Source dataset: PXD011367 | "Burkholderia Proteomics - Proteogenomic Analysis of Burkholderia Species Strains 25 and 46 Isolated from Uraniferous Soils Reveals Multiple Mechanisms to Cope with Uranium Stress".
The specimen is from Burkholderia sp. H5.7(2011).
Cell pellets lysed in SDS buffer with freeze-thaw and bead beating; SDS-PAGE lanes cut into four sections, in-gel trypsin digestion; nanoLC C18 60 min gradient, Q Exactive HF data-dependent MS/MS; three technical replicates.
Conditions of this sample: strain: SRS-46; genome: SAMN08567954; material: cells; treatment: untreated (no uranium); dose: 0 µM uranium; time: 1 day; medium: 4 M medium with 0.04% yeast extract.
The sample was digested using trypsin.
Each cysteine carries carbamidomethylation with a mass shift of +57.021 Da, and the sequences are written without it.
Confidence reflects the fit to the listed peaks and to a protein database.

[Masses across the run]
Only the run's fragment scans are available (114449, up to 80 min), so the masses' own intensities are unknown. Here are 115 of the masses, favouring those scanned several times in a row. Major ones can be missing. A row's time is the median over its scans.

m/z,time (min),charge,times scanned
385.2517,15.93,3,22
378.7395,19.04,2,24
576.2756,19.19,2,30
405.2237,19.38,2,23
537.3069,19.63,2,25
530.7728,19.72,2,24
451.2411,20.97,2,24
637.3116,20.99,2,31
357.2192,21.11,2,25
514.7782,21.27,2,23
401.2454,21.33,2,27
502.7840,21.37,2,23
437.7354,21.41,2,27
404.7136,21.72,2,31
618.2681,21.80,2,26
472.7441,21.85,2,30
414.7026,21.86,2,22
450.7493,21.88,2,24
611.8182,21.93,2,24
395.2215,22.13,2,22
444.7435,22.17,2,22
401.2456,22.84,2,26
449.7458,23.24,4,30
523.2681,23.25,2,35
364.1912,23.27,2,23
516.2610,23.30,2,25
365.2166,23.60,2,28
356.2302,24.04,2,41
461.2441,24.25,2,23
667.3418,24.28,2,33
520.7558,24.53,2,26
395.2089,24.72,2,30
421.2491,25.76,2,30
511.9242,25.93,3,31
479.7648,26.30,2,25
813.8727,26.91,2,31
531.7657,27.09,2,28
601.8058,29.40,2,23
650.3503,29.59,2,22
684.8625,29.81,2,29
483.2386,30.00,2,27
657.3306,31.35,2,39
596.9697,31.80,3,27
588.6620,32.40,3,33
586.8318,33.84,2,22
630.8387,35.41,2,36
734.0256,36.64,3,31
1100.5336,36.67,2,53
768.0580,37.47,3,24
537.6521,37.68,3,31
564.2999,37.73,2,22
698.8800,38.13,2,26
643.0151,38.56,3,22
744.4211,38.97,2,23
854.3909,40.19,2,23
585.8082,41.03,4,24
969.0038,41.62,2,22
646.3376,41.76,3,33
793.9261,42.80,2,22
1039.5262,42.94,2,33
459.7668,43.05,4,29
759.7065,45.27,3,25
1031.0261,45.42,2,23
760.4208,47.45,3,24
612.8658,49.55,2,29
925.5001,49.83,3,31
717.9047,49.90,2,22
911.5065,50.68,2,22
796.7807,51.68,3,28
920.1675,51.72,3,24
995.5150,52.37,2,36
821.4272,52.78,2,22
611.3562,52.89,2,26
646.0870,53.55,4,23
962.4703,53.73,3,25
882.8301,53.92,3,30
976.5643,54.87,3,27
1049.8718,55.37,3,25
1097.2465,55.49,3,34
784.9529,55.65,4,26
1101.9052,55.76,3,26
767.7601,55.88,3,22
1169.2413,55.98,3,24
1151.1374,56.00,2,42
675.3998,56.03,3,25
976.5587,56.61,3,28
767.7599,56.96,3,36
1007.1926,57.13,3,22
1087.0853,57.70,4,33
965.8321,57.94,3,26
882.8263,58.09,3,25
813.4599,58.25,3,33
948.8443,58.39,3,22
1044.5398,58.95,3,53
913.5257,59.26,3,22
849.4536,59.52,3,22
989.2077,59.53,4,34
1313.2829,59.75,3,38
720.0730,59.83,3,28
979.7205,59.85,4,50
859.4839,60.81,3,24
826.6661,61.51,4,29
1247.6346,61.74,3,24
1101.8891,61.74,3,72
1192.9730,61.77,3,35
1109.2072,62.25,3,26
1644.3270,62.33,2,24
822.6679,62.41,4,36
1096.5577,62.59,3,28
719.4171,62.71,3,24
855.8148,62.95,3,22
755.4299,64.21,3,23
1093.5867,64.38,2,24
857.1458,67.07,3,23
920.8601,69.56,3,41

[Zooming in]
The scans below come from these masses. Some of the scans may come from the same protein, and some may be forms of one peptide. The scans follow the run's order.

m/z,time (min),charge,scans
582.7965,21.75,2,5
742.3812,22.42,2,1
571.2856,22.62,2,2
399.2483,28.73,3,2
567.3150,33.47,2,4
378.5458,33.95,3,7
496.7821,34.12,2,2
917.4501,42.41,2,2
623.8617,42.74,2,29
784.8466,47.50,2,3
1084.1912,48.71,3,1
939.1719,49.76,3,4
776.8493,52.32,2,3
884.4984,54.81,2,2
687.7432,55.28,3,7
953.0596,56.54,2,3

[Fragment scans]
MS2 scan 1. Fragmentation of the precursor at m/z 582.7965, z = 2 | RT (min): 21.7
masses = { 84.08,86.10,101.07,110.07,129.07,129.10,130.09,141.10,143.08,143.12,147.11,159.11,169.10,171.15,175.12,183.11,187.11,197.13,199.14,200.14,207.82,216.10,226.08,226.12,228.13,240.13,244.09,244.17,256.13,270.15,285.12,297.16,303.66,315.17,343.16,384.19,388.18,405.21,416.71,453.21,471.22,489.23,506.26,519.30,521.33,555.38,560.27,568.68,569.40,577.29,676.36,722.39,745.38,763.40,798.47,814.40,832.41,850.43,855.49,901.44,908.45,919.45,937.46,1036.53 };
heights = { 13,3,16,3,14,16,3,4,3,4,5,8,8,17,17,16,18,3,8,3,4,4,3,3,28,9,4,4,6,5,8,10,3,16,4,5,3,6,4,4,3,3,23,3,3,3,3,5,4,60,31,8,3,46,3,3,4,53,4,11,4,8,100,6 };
Peaks accounted for: y9+ 937.46; y5+ 577.29; y8+ 850.43; y7+ 763.40; y6+ 676.36; b3+ 228.13; y4+ 506.26; internal-VS 187.11; y1+ 175.12; b4+ 315.17; a2+ 101.07; b2+ 129.07; b4-H2O+ 297.16; y9-H2O+ 919.45; internal-VS-H2O 169.10; internal-VS-CO 159.11; y3+ 405.21; y10+ 1036.53; b5-H2O+ 384.19; y8-H2O+ 832.41; y8-H2O++ 416.71; b6-H2O+ 471.22; a3+ 200.14; b6+ 489.23; y5-NH3+ 560.27; y3-NH3+ 388.18
Sequence: GAVSSSVATTER (0.99)

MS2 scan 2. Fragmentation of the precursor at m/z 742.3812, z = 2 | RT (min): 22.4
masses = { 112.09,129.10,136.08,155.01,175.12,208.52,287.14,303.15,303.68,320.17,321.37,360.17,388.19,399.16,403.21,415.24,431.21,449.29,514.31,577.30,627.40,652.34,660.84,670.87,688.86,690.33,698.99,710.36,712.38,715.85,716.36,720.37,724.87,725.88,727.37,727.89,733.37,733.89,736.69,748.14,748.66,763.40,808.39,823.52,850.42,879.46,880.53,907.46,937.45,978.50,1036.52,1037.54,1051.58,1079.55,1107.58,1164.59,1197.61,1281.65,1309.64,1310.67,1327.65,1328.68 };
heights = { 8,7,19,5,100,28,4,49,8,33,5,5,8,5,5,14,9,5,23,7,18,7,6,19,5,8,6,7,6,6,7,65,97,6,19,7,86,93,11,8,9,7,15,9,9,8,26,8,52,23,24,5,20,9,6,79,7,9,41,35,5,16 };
Against scan 1, this peptide measures about 319.17 Da heavier. Recurring here: scan 1's y1+, y5+, y7+, y8+, y9+ and y10+. Shifted by that mass: that scan's b6+ to 808.39 (b8+ here).
Peaks accounted for: y1+ 175.12; precursor-H2O++ 733.37; y12+ 1164.59; y9+ 937.45; b2-NH3+ 303.15; b13+ 1309.64; b2+ 320.17; y10+ 1036.52; b10+ 978.50; immonium Y 136.08; b8+ 808.39; b11+ 1079.55; b4-NH3+ 431.21; a13+ 1281.65; y8+ 850.42; b9+ 907.46; y3-NH3+ 388.19; immonium R-NH3 112.09; y5+ 577.30; y7+ 763.40; y13-NH3++ 652.34; y11+ 1107.58; y13++ 660.84; b3-NH3+ 360.17; y2-NH3+ 287.14
Sequence: YRGAVSSSVATTER (0.99)

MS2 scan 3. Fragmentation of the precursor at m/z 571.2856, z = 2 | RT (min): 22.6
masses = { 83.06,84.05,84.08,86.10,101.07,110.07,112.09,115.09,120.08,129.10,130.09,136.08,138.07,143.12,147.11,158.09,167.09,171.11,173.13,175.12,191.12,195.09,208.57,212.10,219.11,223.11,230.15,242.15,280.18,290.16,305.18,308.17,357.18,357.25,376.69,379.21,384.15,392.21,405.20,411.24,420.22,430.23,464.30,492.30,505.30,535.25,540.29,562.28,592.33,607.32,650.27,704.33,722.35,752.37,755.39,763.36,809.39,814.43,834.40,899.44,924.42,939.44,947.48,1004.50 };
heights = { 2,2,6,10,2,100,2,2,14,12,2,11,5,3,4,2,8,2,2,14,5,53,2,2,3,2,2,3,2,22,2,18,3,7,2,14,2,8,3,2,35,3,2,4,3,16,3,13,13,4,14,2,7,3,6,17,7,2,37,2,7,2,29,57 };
Peaks accounted for: immonium H 110.07; y10+ 1004.50; b2+ 195.09; y8+ 834.40; y4+ 420.22; y9+ 947.48; b3-H2O+ 290.16; b3+ 308.17; y7+ 763.36; b4+ 379.21; y1+ 175.12; precursor-H2O++ 562.28; immonium L/I 86.10; a2+ 167.09; b7+ 722.35; internal-GL-CO 143.12; internal-GLA 242.15; y1-NH3+ 158.09; immonium E-H2O 84.05; internal-GL 171.11; b7-H2O+ 704.33; a3+ 280.18; immonium R-NH3 112.09
Sequence: HGLAVDESGTR (0.70) or HGLAVEDSGTR (0.25)

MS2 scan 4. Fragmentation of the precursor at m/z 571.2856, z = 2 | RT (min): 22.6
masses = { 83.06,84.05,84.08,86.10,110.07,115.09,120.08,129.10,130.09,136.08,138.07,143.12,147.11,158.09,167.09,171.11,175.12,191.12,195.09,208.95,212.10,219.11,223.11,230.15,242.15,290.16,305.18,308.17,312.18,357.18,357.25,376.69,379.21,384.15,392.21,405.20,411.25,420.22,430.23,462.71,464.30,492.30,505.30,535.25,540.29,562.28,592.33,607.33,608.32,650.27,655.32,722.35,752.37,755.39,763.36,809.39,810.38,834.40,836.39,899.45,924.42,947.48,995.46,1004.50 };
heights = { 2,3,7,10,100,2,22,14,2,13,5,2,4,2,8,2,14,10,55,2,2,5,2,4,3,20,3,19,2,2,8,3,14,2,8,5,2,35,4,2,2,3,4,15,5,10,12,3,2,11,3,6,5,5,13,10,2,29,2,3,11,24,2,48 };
Peaks accounted for: immonium H 110.07; b2+ 195.09; y10+ 1004.50; y4+ 420.22; y8+ 834.40; y9+ 947.48; b3-H2O+ 290.16; b3+ 308.17; y1+ 175.12; b4+ 379.21; y7+ 763.36; immonium L/I 86.10; precursor-H2O++ 562.28; a2+ 167.09; b7+ 722.35; immonium E-H2O 84.05; internal-GLA 242.15; internal-GL-CO 143.12; y1-NH3+ 158.09; internal-GL 171.11
Sequence: HGLAVDESGTR (0.90) or HGLAVEDSGTR (0.10)

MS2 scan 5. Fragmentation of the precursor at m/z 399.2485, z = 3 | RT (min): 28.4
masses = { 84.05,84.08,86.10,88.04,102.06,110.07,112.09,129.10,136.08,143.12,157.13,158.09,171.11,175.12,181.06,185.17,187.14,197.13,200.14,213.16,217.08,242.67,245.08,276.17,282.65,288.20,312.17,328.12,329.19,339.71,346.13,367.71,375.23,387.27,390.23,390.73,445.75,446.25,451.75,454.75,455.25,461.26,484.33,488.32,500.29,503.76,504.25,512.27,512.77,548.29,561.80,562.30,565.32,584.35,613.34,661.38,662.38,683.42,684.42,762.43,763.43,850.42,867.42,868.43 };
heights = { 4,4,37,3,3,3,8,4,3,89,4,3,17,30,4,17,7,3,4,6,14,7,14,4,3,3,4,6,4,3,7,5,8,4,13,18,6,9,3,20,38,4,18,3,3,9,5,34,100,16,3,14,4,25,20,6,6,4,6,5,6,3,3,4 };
Peaks accounted for: immonium L/I 86.10; y1+ 175.12; b7+ 613.34; y4+ 484.33; immonium R-NH3 112.09; y4++ 242.67; y3+ 387.27; y1-NH3+ 158.09; y2+ 288.20
Sequence: RVTAAGGVPVLR (0.90)

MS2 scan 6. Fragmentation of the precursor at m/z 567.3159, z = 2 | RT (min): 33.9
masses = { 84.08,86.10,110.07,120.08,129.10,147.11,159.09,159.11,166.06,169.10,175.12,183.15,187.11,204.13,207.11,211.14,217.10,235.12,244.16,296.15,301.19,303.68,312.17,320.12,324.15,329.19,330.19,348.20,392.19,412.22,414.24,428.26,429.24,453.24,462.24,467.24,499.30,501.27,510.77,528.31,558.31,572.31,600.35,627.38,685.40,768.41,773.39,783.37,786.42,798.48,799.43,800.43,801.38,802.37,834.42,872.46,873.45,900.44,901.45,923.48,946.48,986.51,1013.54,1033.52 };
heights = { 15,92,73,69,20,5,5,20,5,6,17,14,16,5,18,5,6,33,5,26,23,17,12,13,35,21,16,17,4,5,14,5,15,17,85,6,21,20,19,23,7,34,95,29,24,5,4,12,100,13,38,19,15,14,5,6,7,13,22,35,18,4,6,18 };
Peaks accounted for: y7+ 786.42; y6+ 600.35; immonium L/I 86.10; y8++ 462.24; immonium H 110.07; y8+ 923.48; internal-HW 324.15; internal-PH 235.12; internal-HW-CO 296.15; y5+ 499.30; y3+ 329.19; y9++ 510.77; y1+ 175.12; b3+ 348.20; y8-H2O++ 453.24; b3-H2O+ 330.19; a2+ 183.15; y3-NH3+ 312.17; precursor-H2O++ 558.31; immonium W 159.09; y7-H2O+ 768.41; b2+ 211.14; y4+ 428.26
Sequence: LPHWTAVPGR (0.99)

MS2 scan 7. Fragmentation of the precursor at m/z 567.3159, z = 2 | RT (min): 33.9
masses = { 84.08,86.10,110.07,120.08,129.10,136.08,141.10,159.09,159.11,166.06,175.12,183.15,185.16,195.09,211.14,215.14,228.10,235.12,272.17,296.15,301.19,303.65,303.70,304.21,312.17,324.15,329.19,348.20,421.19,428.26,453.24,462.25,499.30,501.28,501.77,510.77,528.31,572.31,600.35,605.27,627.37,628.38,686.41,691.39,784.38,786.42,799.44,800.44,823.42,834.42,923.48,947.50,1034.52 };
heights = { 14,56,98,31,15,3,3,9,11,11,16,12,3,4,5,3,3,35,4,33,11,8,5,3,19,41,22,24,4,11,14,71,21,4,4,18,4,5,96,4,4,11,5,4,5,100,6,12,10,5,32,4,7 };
The same precursor as scan 6 and at about the same time. The peaks in common include scan 6's y3+, y4+, y5+, y6+, y7+, y8+, y8++ and y9++.
Peaks accounted for: y7+ 786.42; immonium H 110.07; y6+ 600.35; y8++ 462.25; immonium L/I 86.10; internal-HW 324.15; internal-PH 235.12; internal-HW-CO 296.15; y8+ 923.48; b3+ 348.20; y3+ 329.19; y5+ 499.30; y3-NH3+ 312.17; y9++ 510.77; y1+ 175.12; y8-H2O++ 453.24; a2+ 183.15; y4+ 428.26; immonium W 159.09; b2+ 211.14; internal-PHW 421.19; y9-H2O++ 501.77
Sequence: LPHWTAVPGR (0.99)

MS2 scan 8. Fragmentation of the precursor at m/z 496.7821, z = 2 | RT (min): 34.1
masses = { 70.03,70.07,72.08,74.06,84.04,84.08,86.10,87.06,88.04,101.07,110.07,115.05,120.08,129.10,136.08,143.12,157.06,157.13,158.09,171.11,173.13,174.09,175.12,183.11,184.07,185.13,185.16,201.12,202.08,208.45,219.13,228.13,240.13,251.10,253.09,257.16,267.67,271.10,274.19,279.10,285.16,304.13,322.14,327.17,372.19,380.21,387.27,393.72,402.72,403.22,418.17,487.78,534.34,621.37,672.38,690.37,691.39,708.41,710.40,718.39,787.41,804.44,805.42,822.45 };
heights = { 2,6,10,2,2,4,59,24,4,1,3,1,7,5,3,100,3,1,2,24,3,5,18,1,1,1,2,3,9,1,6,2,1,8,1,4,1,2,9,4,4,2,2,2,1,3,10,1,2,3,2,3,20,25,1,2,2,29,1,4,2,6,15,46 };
Peaks accounted for: no ion series assigned
Sequence: none found

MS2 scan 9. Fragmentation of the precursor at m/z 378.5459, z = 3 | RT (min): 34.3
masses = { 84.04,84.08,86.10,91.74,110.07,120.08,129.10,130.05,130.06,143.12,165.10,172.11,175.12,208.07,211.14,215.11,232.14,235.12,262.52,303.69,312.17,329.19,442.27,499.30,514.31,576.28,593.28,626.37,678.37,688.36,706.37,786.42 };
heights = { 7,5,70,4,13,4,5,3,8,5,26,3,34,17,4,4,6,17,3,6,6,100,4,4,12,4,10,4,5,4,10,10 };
Same neutral mass as scan 6, in a different charge state and at about the same time. The peaks in common include that scan's b2+, y1+, y3+, y5+ and y7+.
Peaks accounted for: y3+ 329.19; immonium L/I 86.10; y1+ 175.12; y3++ 165.10; internal-PH 235.12; immonium H 110.07; y7+ 786.42; b6+ 706.37; internal-PHWTA 593.28; y3-NH3+ 312.17; y2+ 232.14; a6+ 678.37; b6-H2O+ 688.36; b2+ 211.14; y2-NH3+ 215.11; y5+ 499.30
Sequence: LPHWTAVPGR (0.99)

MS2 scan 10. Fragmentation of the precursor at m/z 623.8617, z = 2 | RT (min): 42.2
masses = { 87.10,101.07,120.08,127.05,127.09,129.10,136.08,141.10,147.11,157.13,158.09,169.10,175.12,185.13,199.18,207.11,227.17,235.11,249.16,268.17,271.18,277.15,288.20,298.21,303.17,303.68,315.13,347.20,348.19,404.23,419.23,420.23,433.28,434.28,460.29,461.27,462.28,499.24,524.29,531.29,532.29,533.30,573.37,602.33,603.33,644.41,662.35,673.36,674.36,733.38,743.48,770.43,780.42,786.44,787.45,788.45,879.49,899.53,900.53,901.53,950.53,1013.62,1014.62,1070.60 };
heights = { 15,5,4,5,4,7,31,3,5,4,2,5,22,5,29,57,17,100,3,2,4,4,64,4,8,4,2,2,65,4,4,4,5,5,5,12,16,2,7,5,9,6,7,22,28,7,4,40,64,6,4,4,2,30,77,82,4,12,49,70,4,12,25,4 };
Peaks accounted for: no ion series assigned
Sequence: no confident match

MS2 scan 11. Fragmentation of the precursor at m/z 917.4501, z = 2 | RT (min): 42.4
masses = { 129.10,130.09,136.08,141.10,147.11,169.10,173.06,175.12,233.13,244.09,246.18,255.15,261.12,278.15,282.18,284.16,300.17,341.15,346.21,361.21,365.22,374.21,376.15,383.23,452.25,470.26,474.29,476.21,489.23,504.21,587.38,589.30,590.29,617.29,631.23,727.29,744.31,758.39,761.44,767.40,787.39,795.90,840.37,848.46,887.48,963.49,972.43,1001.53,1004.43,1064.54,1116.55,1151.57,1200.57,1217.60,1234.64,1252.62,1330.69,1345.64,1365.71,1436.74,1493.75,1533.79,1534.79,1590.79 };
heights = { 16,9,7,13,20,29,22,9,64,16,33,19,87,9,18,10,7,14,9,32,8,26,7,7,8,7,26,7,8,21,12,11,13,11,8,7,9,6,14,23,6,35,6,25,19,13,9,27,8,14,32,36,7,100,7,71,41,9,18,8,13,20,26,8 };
Peaks accounted for: y11+ 1217.60; internal-PY 261.12; internal-PY-CO 233.13; y12+ 1330.69; y14++ 795.90; y2+ 246.18; y3+ 361.21; y10+ 1116.55; internal-AP 169.10; y9+ 1001.53; y4+ 474.29; internal-PYI 374.21; b2+ 173.06; b5+ 504.21; y1+ 147.11; y8+ 887.48; y1-H2O+ 129.10; b3+ 244.09; b4+ 341.15; y13+ 1493.75; internal-PYITD 590.29; internal-AP-CO 141.10; y5+ 587.38; b6+ 617.29; a6+ 589.30; y1-NH3+ 130.09; y14+ 1590.79; b10+ 1004.43; y11-NH3+ 1200.57; immonium Y 136.08; y14-NH3++ 787.39
Sequence: DGAPYITDNGNEIIDVK (0.99)
Probably co-isolated: STLPAITSTDSPAYAALR (2+), giving y1+ 175.12; b5+ 470.26; y8+ 848.46; y9+ 963.49; y10+ 1064.54; y11+ 1151.57; y12+ 1252.62; y14+ 1436.74; y15+ 1533.79

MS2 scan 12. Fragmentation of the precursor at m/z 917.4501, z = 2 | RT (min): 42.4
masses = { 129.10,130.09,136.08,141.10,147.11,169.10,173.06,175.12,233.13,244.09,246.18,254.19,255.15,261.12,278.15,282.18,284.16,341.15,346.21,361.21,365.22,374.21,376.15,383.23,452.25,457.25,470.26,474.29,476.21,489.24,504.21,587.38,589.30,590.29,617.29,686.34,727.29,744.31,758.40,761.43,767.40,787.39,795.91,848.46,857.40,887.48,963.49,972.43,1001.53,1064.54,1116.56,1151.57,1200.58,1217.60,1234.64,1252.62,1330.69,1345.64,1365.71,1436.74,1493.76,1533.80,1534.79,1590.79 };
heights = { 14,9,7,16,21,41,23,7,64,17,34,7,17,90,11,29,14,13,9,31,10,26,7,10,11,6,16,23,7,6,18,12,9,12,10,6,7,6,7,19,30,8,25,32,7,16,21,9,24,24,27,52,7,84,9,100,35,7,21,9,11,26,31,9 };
The same precursor as scan 11 and at about the same time. Shared peaks include that scan's y8+, y9+, y10+, y11+, y12+, y13+, y14+ and y14++.
Peaks accounted for: y11+ 1217.60; y12+ 1330.69; y2+ 246.18; y3+ 361.21; y10+ 1116.56; internal-PYI 374.21; y14++ 795.91; y9+ 1001.53; y4+ 474.29; b2+ 173.06; y1+ 147.11; b5+ 504.21; b3+ 244.09; y8+ 887.48; y1-H2O+ 129.10; b4+ 341.15; internal-PYITD 590.29; y5+ 587.38; y13+ 1493.76; b6+ 617.29; y1-NH3+ 130.09; a6+ 589.30; y14+ 1590.79; y14-NH3++ 787.39; immonium Y 136.08; y11-NH3+ 1200.58
Sequence: DGAPYITDNGNEIIDVK (0.99)
Probably co-isolated: STLPAITSTDSPAYAALR (2+), giving y1+ 175.12; b5+ 470.26; y7+ 761.43; y8+ 848.46; y9+ 963.49; y10+ 1064.54; y11+ 1151.57; y12+ 1252.62; y13+ 1365.71; y14+ 1436.74; y15+ 1533.80

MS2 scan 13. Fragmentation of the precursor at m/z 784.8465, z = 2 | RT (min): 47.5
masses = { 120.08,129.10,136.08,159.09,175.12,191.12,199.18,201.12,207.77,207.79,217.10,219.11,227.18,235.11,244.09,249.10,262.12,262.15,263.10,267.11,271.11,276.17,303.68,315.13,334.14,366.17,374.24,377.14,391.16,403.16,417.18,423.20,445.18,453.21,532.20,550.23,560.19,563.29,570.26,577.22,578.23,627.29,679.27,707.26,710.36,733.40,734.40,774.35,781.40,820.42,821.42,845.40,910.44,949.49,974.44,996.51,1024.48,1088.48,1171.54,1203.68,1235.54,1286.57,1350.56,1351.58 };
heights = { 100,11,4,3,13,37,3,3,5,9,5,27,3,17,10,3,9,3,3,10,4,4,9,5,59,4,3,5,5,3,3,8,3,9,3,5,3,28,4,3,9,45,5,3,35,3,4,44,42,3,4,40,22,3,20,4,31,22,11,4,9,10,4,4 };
Peaks accounted for: immonium F 120.08; b3+ 334.14; y5+ 627.29; y6+ 774.35; y7-CH4SO+ 781.40; y7+ 845.40; a2+ 191.12; y6-CH4SO+ 710.36; y9-CH4SO+ 1024.48; y5-CH4SO+ 563.29; b2+ 219.11; y8-CH4SO+ 910.44; y9+ 1088.48; y8+ 974.44; internal-DF-CO 235.11; y1+ 175.12; internal-NE 244.09; b5-NH3+ 578.23; y10+ 1235.54; internal-FN 262.12; y3+ 423.20; internal-DFN 377.14; internal-FNE 391.16; internal-NEA 315.13; y11+ 1350.56; y4+ 570.26; y2+ 276.17; b6-NH3+ 707.26; internal-DF 263.10
Sequence: FADFNEAFGFM[Oxidation]TR (0.99)

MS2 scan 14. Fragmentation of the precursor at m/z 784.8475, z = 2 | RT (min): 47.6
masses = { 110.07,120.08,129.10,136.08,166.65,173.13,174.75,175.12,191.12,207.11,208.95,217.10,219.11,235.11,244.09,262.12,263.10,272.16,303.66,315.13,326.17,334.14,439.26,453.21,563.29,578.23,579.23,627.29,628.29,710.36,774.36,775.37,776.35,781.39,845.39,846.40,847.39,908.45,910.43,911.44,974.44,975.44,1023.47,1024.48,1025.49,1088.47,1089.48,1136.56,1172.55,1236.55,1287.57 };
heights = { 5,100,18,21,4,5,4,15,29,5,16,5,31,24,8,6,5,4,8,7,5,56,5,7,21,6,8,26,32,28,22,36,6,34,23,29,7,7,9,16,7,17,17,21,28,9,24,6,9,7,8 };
Same precursor as scan 13 and at about the same time. Shared peaks include scan 13's b2+, b3+, y1+, y5+, y6+, y7+, y8+ and y9+.
Peaks accounted for: immonium F 120.08; b3+ 334.14; y7-CH4SO+ 781.39; b2+ 219.11; a2+ 191.12; y6-CH4SO+ 710.36; y5+ 627.29; y7+ 845.39; y6+ 774.36; y5-CH4SO+ 563.29; y9-CH4SO+ 1024.48; y1+ 175.12; y9+ 1088.47; y8+ 974.44; internal-NEA 315.13; b5-NH3+ 578.23
Sequence: FADFNEAFGFM[Oxidation]TR (0.99)

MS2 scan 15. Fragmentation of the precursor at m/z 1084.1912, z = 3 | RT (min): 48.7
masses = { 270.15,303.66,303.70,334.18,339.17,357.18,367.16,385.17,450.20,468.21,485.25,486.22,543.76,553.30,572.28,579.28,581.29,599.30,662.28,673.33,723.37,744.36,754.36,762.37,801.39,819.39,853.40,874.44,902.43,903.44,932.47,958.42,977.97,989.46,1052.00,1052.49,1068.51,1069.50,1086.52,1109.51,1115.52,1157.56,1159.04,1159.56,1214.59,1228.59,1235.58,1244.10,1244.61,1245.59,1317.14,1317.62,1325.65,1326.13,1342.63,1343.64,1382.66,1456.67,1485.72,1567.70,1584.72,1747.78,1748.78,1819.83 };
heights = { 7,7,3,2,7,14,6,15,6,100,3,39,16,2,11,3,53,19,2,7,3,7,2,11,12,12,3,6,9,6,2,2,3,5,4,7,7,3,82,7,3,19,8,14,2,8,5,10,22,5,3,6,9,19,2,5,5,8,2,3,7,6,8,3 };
Peaks accounted for: no ion series assigned
Sequence: not identified

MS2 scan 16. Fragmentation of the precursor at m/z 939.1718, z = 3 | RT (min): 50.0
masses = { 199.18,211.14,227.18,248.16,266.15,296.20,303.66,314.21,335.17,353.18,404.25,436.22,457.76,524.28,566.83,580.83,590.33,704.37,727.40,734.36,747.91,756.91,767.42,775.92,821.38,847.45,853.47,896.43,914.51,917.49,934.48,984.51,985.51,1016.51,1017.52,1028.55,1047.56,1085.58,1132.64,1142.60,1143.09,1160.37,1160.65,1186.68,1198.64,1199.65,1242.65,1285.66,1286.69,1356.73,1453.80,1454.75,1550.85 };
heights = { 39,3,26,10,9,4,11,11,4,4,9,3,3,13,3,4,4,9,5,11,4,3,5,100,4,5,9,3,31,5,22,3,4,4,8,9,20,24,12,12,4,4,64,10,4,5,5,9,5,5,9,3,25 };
Peaks accounted for: no ion series assigned
Sequence: no peptide assigned

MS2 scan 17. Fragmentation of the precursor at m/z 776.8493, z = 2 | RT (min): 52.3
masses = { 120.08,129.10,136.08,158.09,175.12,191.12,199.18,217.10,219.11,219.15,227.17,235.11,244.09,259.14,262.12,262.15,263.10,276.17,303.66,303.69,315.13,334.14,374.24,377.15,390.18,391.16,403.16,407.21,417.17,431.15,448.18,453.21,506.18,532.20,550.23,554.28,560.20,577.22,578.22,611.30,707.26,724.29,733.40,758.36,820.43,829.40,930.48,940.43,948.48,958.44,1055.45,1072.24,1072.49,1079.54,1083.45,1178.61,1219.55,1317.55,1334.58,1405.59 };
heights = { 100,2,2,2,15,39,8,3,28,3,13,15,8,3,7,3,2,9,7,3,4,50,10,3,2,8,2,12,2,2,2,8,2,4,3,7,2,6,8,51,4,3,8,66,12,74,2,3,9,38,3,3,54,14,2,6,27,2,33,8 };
Compared with scan 13, this peptide measures about 15.99 Da lighter. The peaks in common include that scan's b2+, b3+, y1+ and y2+. Shifted by that mass: that scan's y3+ to 407.21, y4+ to 554.28, y5+ to 611.30, y6+ to 758.36, y7+ to 829.40.
Peaks accounted for: immonium F 120.08; y7+ 829.40; y6+ 758.36; y9+ 1072.49; y5+ 611.30; b3+ 334.14; a2+ 191.12; y8+ 958.44; y11+ 1334.58; b2+ 219.11; y10+ 1219.55; internal-DF-CO 235.11; y1+ 175.12; y3+ 407.21; y2+ 276.17; b5-NH3+ 578.22; internal-FNE 391.16; internal-NE 244.09; internal-FN 262.12; y4+ 554.28; internal-NEA 315.13; b6-NH3+ 707.26; internal-DFN 377.15; y9-NH3+ 1055.45; b6+ 724.29; y8-H2O+ 940.43; y2-NH3+ 259.14; y11-NH3+ 1317.55; internal-DFNE 506.18; y3-NH3+ 390.18; internal-DF 263.10; internal-ADFN 448.18; y1-NH3+ 158.09
Sequence: FADFNEAFGFMTR (0.99)

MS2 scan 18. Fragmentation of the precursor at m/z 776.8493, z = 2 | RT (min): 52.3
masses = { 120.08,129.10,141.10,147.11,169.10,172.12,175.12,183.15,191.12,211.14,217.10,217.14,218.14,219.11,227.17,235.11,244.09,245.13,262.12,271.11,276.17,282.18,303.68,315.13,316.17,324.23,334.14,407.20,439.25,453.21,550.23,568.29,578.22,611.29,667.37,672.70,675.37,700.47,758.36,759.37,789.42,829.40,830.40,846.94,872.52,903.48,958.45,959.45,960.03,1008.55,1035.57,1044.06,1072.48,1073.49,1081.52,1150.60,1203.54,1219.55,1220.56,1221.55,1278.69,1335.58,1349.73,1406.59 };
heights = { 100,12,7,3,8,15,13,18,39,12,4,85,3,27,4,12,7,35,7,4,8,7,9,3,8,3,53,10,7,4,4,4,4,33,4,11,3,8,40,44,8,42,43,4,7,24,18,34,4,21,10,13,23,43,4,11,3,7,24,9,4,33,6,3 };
The same precursor as scan 17 and at about the same time. The peaks in common include scan 17's y2+, y3+, y5+, y6+, y7+, y8+, y9+ and y10+.
Peaks accounted for: immonium F 120.08; b3+ 334.14; y7+ 13C 830.40; y7+ 829.40; y6+ 758.36; a2+ 191.12; y5+ 611.29; b2+ 219.11; y9+ 1072.48; y8+ 958.45; y1+ 175.12; y3+ 407.20; y2+ 276.17; y10+ 1219.55; b5-NH3+ 578.22; internal-NEA 315.13
Sequence: FADFNEAFGFMTR (0.99)

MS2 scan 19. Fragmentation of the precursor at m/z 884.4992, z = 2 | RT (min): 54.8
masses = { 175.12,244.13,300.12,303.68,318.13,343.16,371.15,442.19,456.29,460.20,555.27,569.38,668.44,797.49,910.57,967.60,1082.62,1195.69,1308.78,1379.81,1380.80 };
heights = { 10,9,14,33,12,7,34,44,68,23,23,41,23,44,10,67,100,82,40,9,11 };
Peaks accounted for: no ion series assigned
Sequence: unassigned

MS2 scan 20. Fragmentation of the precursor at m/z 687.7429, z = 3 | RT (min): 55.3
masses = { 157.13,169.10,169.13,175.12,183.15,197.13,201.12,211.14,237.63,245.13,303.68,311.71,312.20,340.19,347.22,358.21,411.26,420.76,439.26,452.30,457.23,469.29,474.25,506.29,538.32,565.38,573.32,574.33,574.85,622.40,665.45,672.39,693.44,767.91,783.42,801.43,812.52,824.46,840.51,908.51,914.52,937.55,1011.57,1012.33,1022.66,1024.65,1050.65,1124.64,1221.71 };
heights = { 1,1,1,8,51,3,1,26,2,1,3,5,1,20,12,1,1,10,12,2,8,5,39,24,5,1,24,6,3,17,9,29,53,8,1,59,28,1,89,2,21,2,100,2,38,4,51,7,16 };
Peaks accounted for: y9+ 1011.57; b8+ 840.51; y7+ 801.43; b7+ 693.44; internal-PL-CO 183.15; b10+ 1050.65; y4+ 474.25; a10+ 1022.66; y6+ 672.39; a8+ 812.52; internal-PL 211.14; y9++ 506.29; y5+ 573.32; y8+ 914.52; internal-PIE 340.19; b6+ 622.40; y11+ 1221.71; internal-PIEV 439.26; b7++ 347.22; b8++ 420.76; a7+ 665.45; y1+ 175.12; y4-NH3+ 457.23; y10+ 1124.64; b9++ 469.29; internal-PIEVV 538.32; b6++ 311.71; internal-VP 197.13; b4+ 452.30; y4++ 237.63; y7-H2O+ 783.42; internal-FPL 358.21; b5+ 565.38; internal-FP 245.13; internal-VP-CO 169.13
Sequence: RVPVLGAFPLPIEVVPMAR (0.99)

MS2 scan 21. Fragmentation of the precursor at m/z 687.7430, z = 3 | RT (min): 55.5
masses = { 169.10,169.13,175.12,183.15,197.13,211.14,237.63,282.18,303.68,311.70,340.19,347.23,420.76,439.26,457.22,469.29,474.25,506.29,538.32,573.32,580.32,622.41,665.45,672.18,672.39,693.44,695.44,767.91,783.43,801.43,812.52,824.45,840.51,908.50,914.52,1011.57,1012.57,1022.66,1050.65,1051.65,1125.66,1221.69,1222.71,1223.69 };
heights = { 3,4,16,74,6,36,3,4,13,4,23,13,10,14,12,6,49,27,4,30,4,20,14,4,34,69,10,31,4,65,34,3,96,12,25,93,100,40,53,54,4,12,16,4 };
Same precursor as scan 20 and at about the same time. Recurring here: that scan's y4+, y4++, y5+, y6+, y7+, y8+, y9+ and y9++.
Peaks accounted for: y9+ 13C 1012.57; b8+ 840.51; y9+ 1011.57; internal-PL-CO 183.15; b7+ 693.44; y7+ 801.43; b10+ 13C 1051.65; b10+ 1050.65; y4+ 474.25; a10+ 1022.66; internal-PL 211.14; y6+ 672.39; a8+ 812.52; y5+ 573.32; y9++ 506.29; y8+ 914.52; internal-PIE 340.19; b6+ 622.41; y1+ 175.12; internal-PIEV 439.26; a7+ 665.45; b7++ 347.23; y4-NH3+ 457.22; b8++ 420.76; b9++ 469.29; internal-VP 197.13; internal-VP-CO 169.13; y7-H2O+ 783.43; internal-PIEVV 538.32; b6++ 311.70; y4++ 237.63
Sequence: RVPVLGAFPLPIEVVPMAR (0.99)

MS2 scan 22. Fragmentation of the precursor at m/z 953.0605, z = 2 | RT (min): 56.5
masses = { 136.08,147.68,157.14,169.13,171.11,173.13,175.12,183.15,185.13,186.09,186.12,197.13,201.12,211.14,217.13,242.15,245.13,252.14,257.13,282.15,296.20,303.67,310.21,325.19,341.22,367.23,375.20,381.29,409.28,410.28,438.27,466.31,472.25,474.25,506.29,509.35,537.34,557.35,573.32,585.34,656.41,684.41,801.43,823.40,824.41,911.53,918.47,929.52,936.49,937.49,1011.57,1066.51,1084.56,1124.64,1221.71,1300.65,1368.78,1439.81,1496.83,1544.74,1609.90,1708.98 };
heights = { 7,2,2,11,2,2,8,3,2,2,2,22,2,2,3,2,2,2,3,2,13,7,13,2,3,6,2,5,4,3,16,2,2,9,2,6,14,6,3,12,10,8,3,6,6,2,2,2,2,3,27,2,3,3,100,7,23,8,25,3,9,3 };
Against scan 20, this peptide measures about 156.10 Da lighter. The peaks in common include that scan's y1+, y4+, y5+, y7+, y9+, y9++, y10+ and y11+. Shifted by that mass: that scan's b4+ to 296.20 (b3+ here), b5+ to 409.28 (b4+ here), b6+ to 466.31 (b5+ here), b7+ to 537.34 (b6+ here), b8+ to 684.41 (b7+ here).
Peaks accounted for: y11+ 1221.71; y9+ 1011.57; y14+ 1496.83; y12+ 1368.78; b2+ 197.13; internal-PVLGA 438.27; b6+ 537.34; b3+ 296.20; internal-PVL 310.21; internal-PVLGAF 585.34; a2+ 169.13; a7+ 656.41; y15+ 1609.90; y4+ 474.25; y1+ 175.12; y13+ 1439.81; b7+ 684.41; internal-PVLG 367.23; a6+ 509.35; a4+ 381.29; b4+ 409.28; y10+ 1124.64; y5+ 573.32; internal-PL-CO 183.15; internal-VLGA 341.22; internal-FP-CO 217.13; y16+ 1708.98; y7+ 801.43; y9++ 506.29; internal-FP 245.13; internal-PL 211.14; internal-LG 171.11; internal-LGA 242.15; b5+ 466.31
Sequence: VPVLGAFPLPIEVVPMAR (0.99)

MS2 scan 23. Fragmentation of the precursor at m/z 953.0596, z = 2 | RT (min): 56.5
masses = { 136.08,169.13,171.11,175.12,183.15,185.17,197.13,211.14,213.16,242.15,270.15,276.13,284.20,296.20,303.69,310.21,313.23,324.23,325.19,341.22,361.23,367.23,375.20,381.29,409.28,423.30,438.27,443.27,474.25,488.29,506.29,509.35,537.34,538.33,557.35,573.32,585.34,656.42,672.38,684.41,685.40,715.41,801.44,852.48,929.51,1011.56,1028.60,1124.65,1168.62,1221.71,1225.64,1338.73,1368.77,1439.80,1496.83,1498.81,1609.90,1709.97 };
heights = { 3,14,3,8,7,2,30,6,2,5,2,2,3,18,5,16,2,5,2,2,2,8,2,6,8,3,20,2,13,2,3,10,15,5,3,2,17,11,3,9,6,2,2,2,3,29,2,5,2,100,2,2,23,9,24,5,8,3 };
Same precursor as scan 22 and at about the same time. The peaks in common include scan 22's y7+, y9+, y9++, y10+, y11+, y12+, y13+ and y14+.
Peaks accounted for: y11+ 1221.71; b2+ 197.13; y9+ 1011.56; y14+ 1496.83; y12+ 1368.77; internal-PVLGA 438.27; b3+ 296.20; internal-PVLGAF 585.34; internal-PVL 310.21; b6+ 537.34; a2+ 169.13; y4+ 474.25; a7+ 656.42; a6+ 509.35; b7+ 684.41; y13+ 1439.80; y1+ 175.12; internal-PVLG 367.23; b4+ 409.28; internal-PL-CO 183.15; internal-PL 211.14; a4+ 381.29; internal-LGA 242.15; internal-LPI 324.23; y10+ 1124.65; y6+ 672.38; internal-LG 171.11; y9++ 506.29; internal-VLGA 341.22; y5+ 573.32; internal-VL-CO 185.17; y7+ 801.44; internal-GAF 276.13; internal-VL 213.16
Sequence: VPVLGAFPLPIEVVPMAR (0.99)

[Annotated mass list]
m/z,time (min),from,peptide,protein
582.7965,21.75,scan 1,GAVSSSVATTER,rpiA
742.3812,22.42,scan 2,YRGAVSSSVATTER,rpiA
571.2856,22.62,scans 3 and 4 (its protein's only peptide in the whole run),HGLAVDESGTR,Sialidase (A0A2S8J0L0) (rests on one peptide)
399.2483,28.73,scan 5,RVTAAGGVPVLR,a variant or close relative of rpiA
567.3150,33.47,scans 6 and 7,LPHWTAVPGR,Putative pterin-4-alpha-carbinolamine dehydratase (A0AAW3NBV4)
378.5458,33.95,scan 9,LPHWTAVPGR,Putative pterin-4-alpha-carbinolamine dehydratase (A0AAW3NBV4)
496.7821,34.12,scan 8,unassigned,-
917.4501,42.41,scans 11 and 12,DGAPYITDNGNEIIDVK,rpiA
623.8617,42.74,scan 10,unassigned,-
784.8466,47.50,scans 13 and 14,FADFNEAFGFM[Oxidation]TR,Putative pterin-4-alpha-carbinolamine dehydratase (A0AAW3NBV4)
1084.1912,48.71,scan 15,unassigned,-
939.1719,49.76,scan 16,unassigned,-
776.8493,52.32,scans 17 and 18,FADFNEAFGFMTR,Putative pterin-4-alpha-carbinolamine dehydratase (A0AAW3NBV4)
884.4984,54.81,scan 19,unassigned,-
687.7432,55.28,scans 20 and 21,RVPVLGAFPLPIEVVPMAR,rpiA
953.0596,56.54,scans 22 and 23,VPVLGAFPLPIEVVPMAR,rpiA

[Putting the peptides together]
- Scans 1, 2, 5, 11, 12, 20, 21, 22 and 23: 6 peptides of Ribose-5-phosphate isomerase A (rpiA, A0AAE8NDN0, Burkholderia cepacia) or of its close relatives.
- Scans 6, 7, 9, 13, 14, 17 and 18: 2 peptides of Putative pterin-4-alpha-carbinolamine dehydratase (WK53_31340, A0AAW3NBV4, Burkholderia ubonensis). These scans cover residues 17-26 and 35-47 of its 102 residues.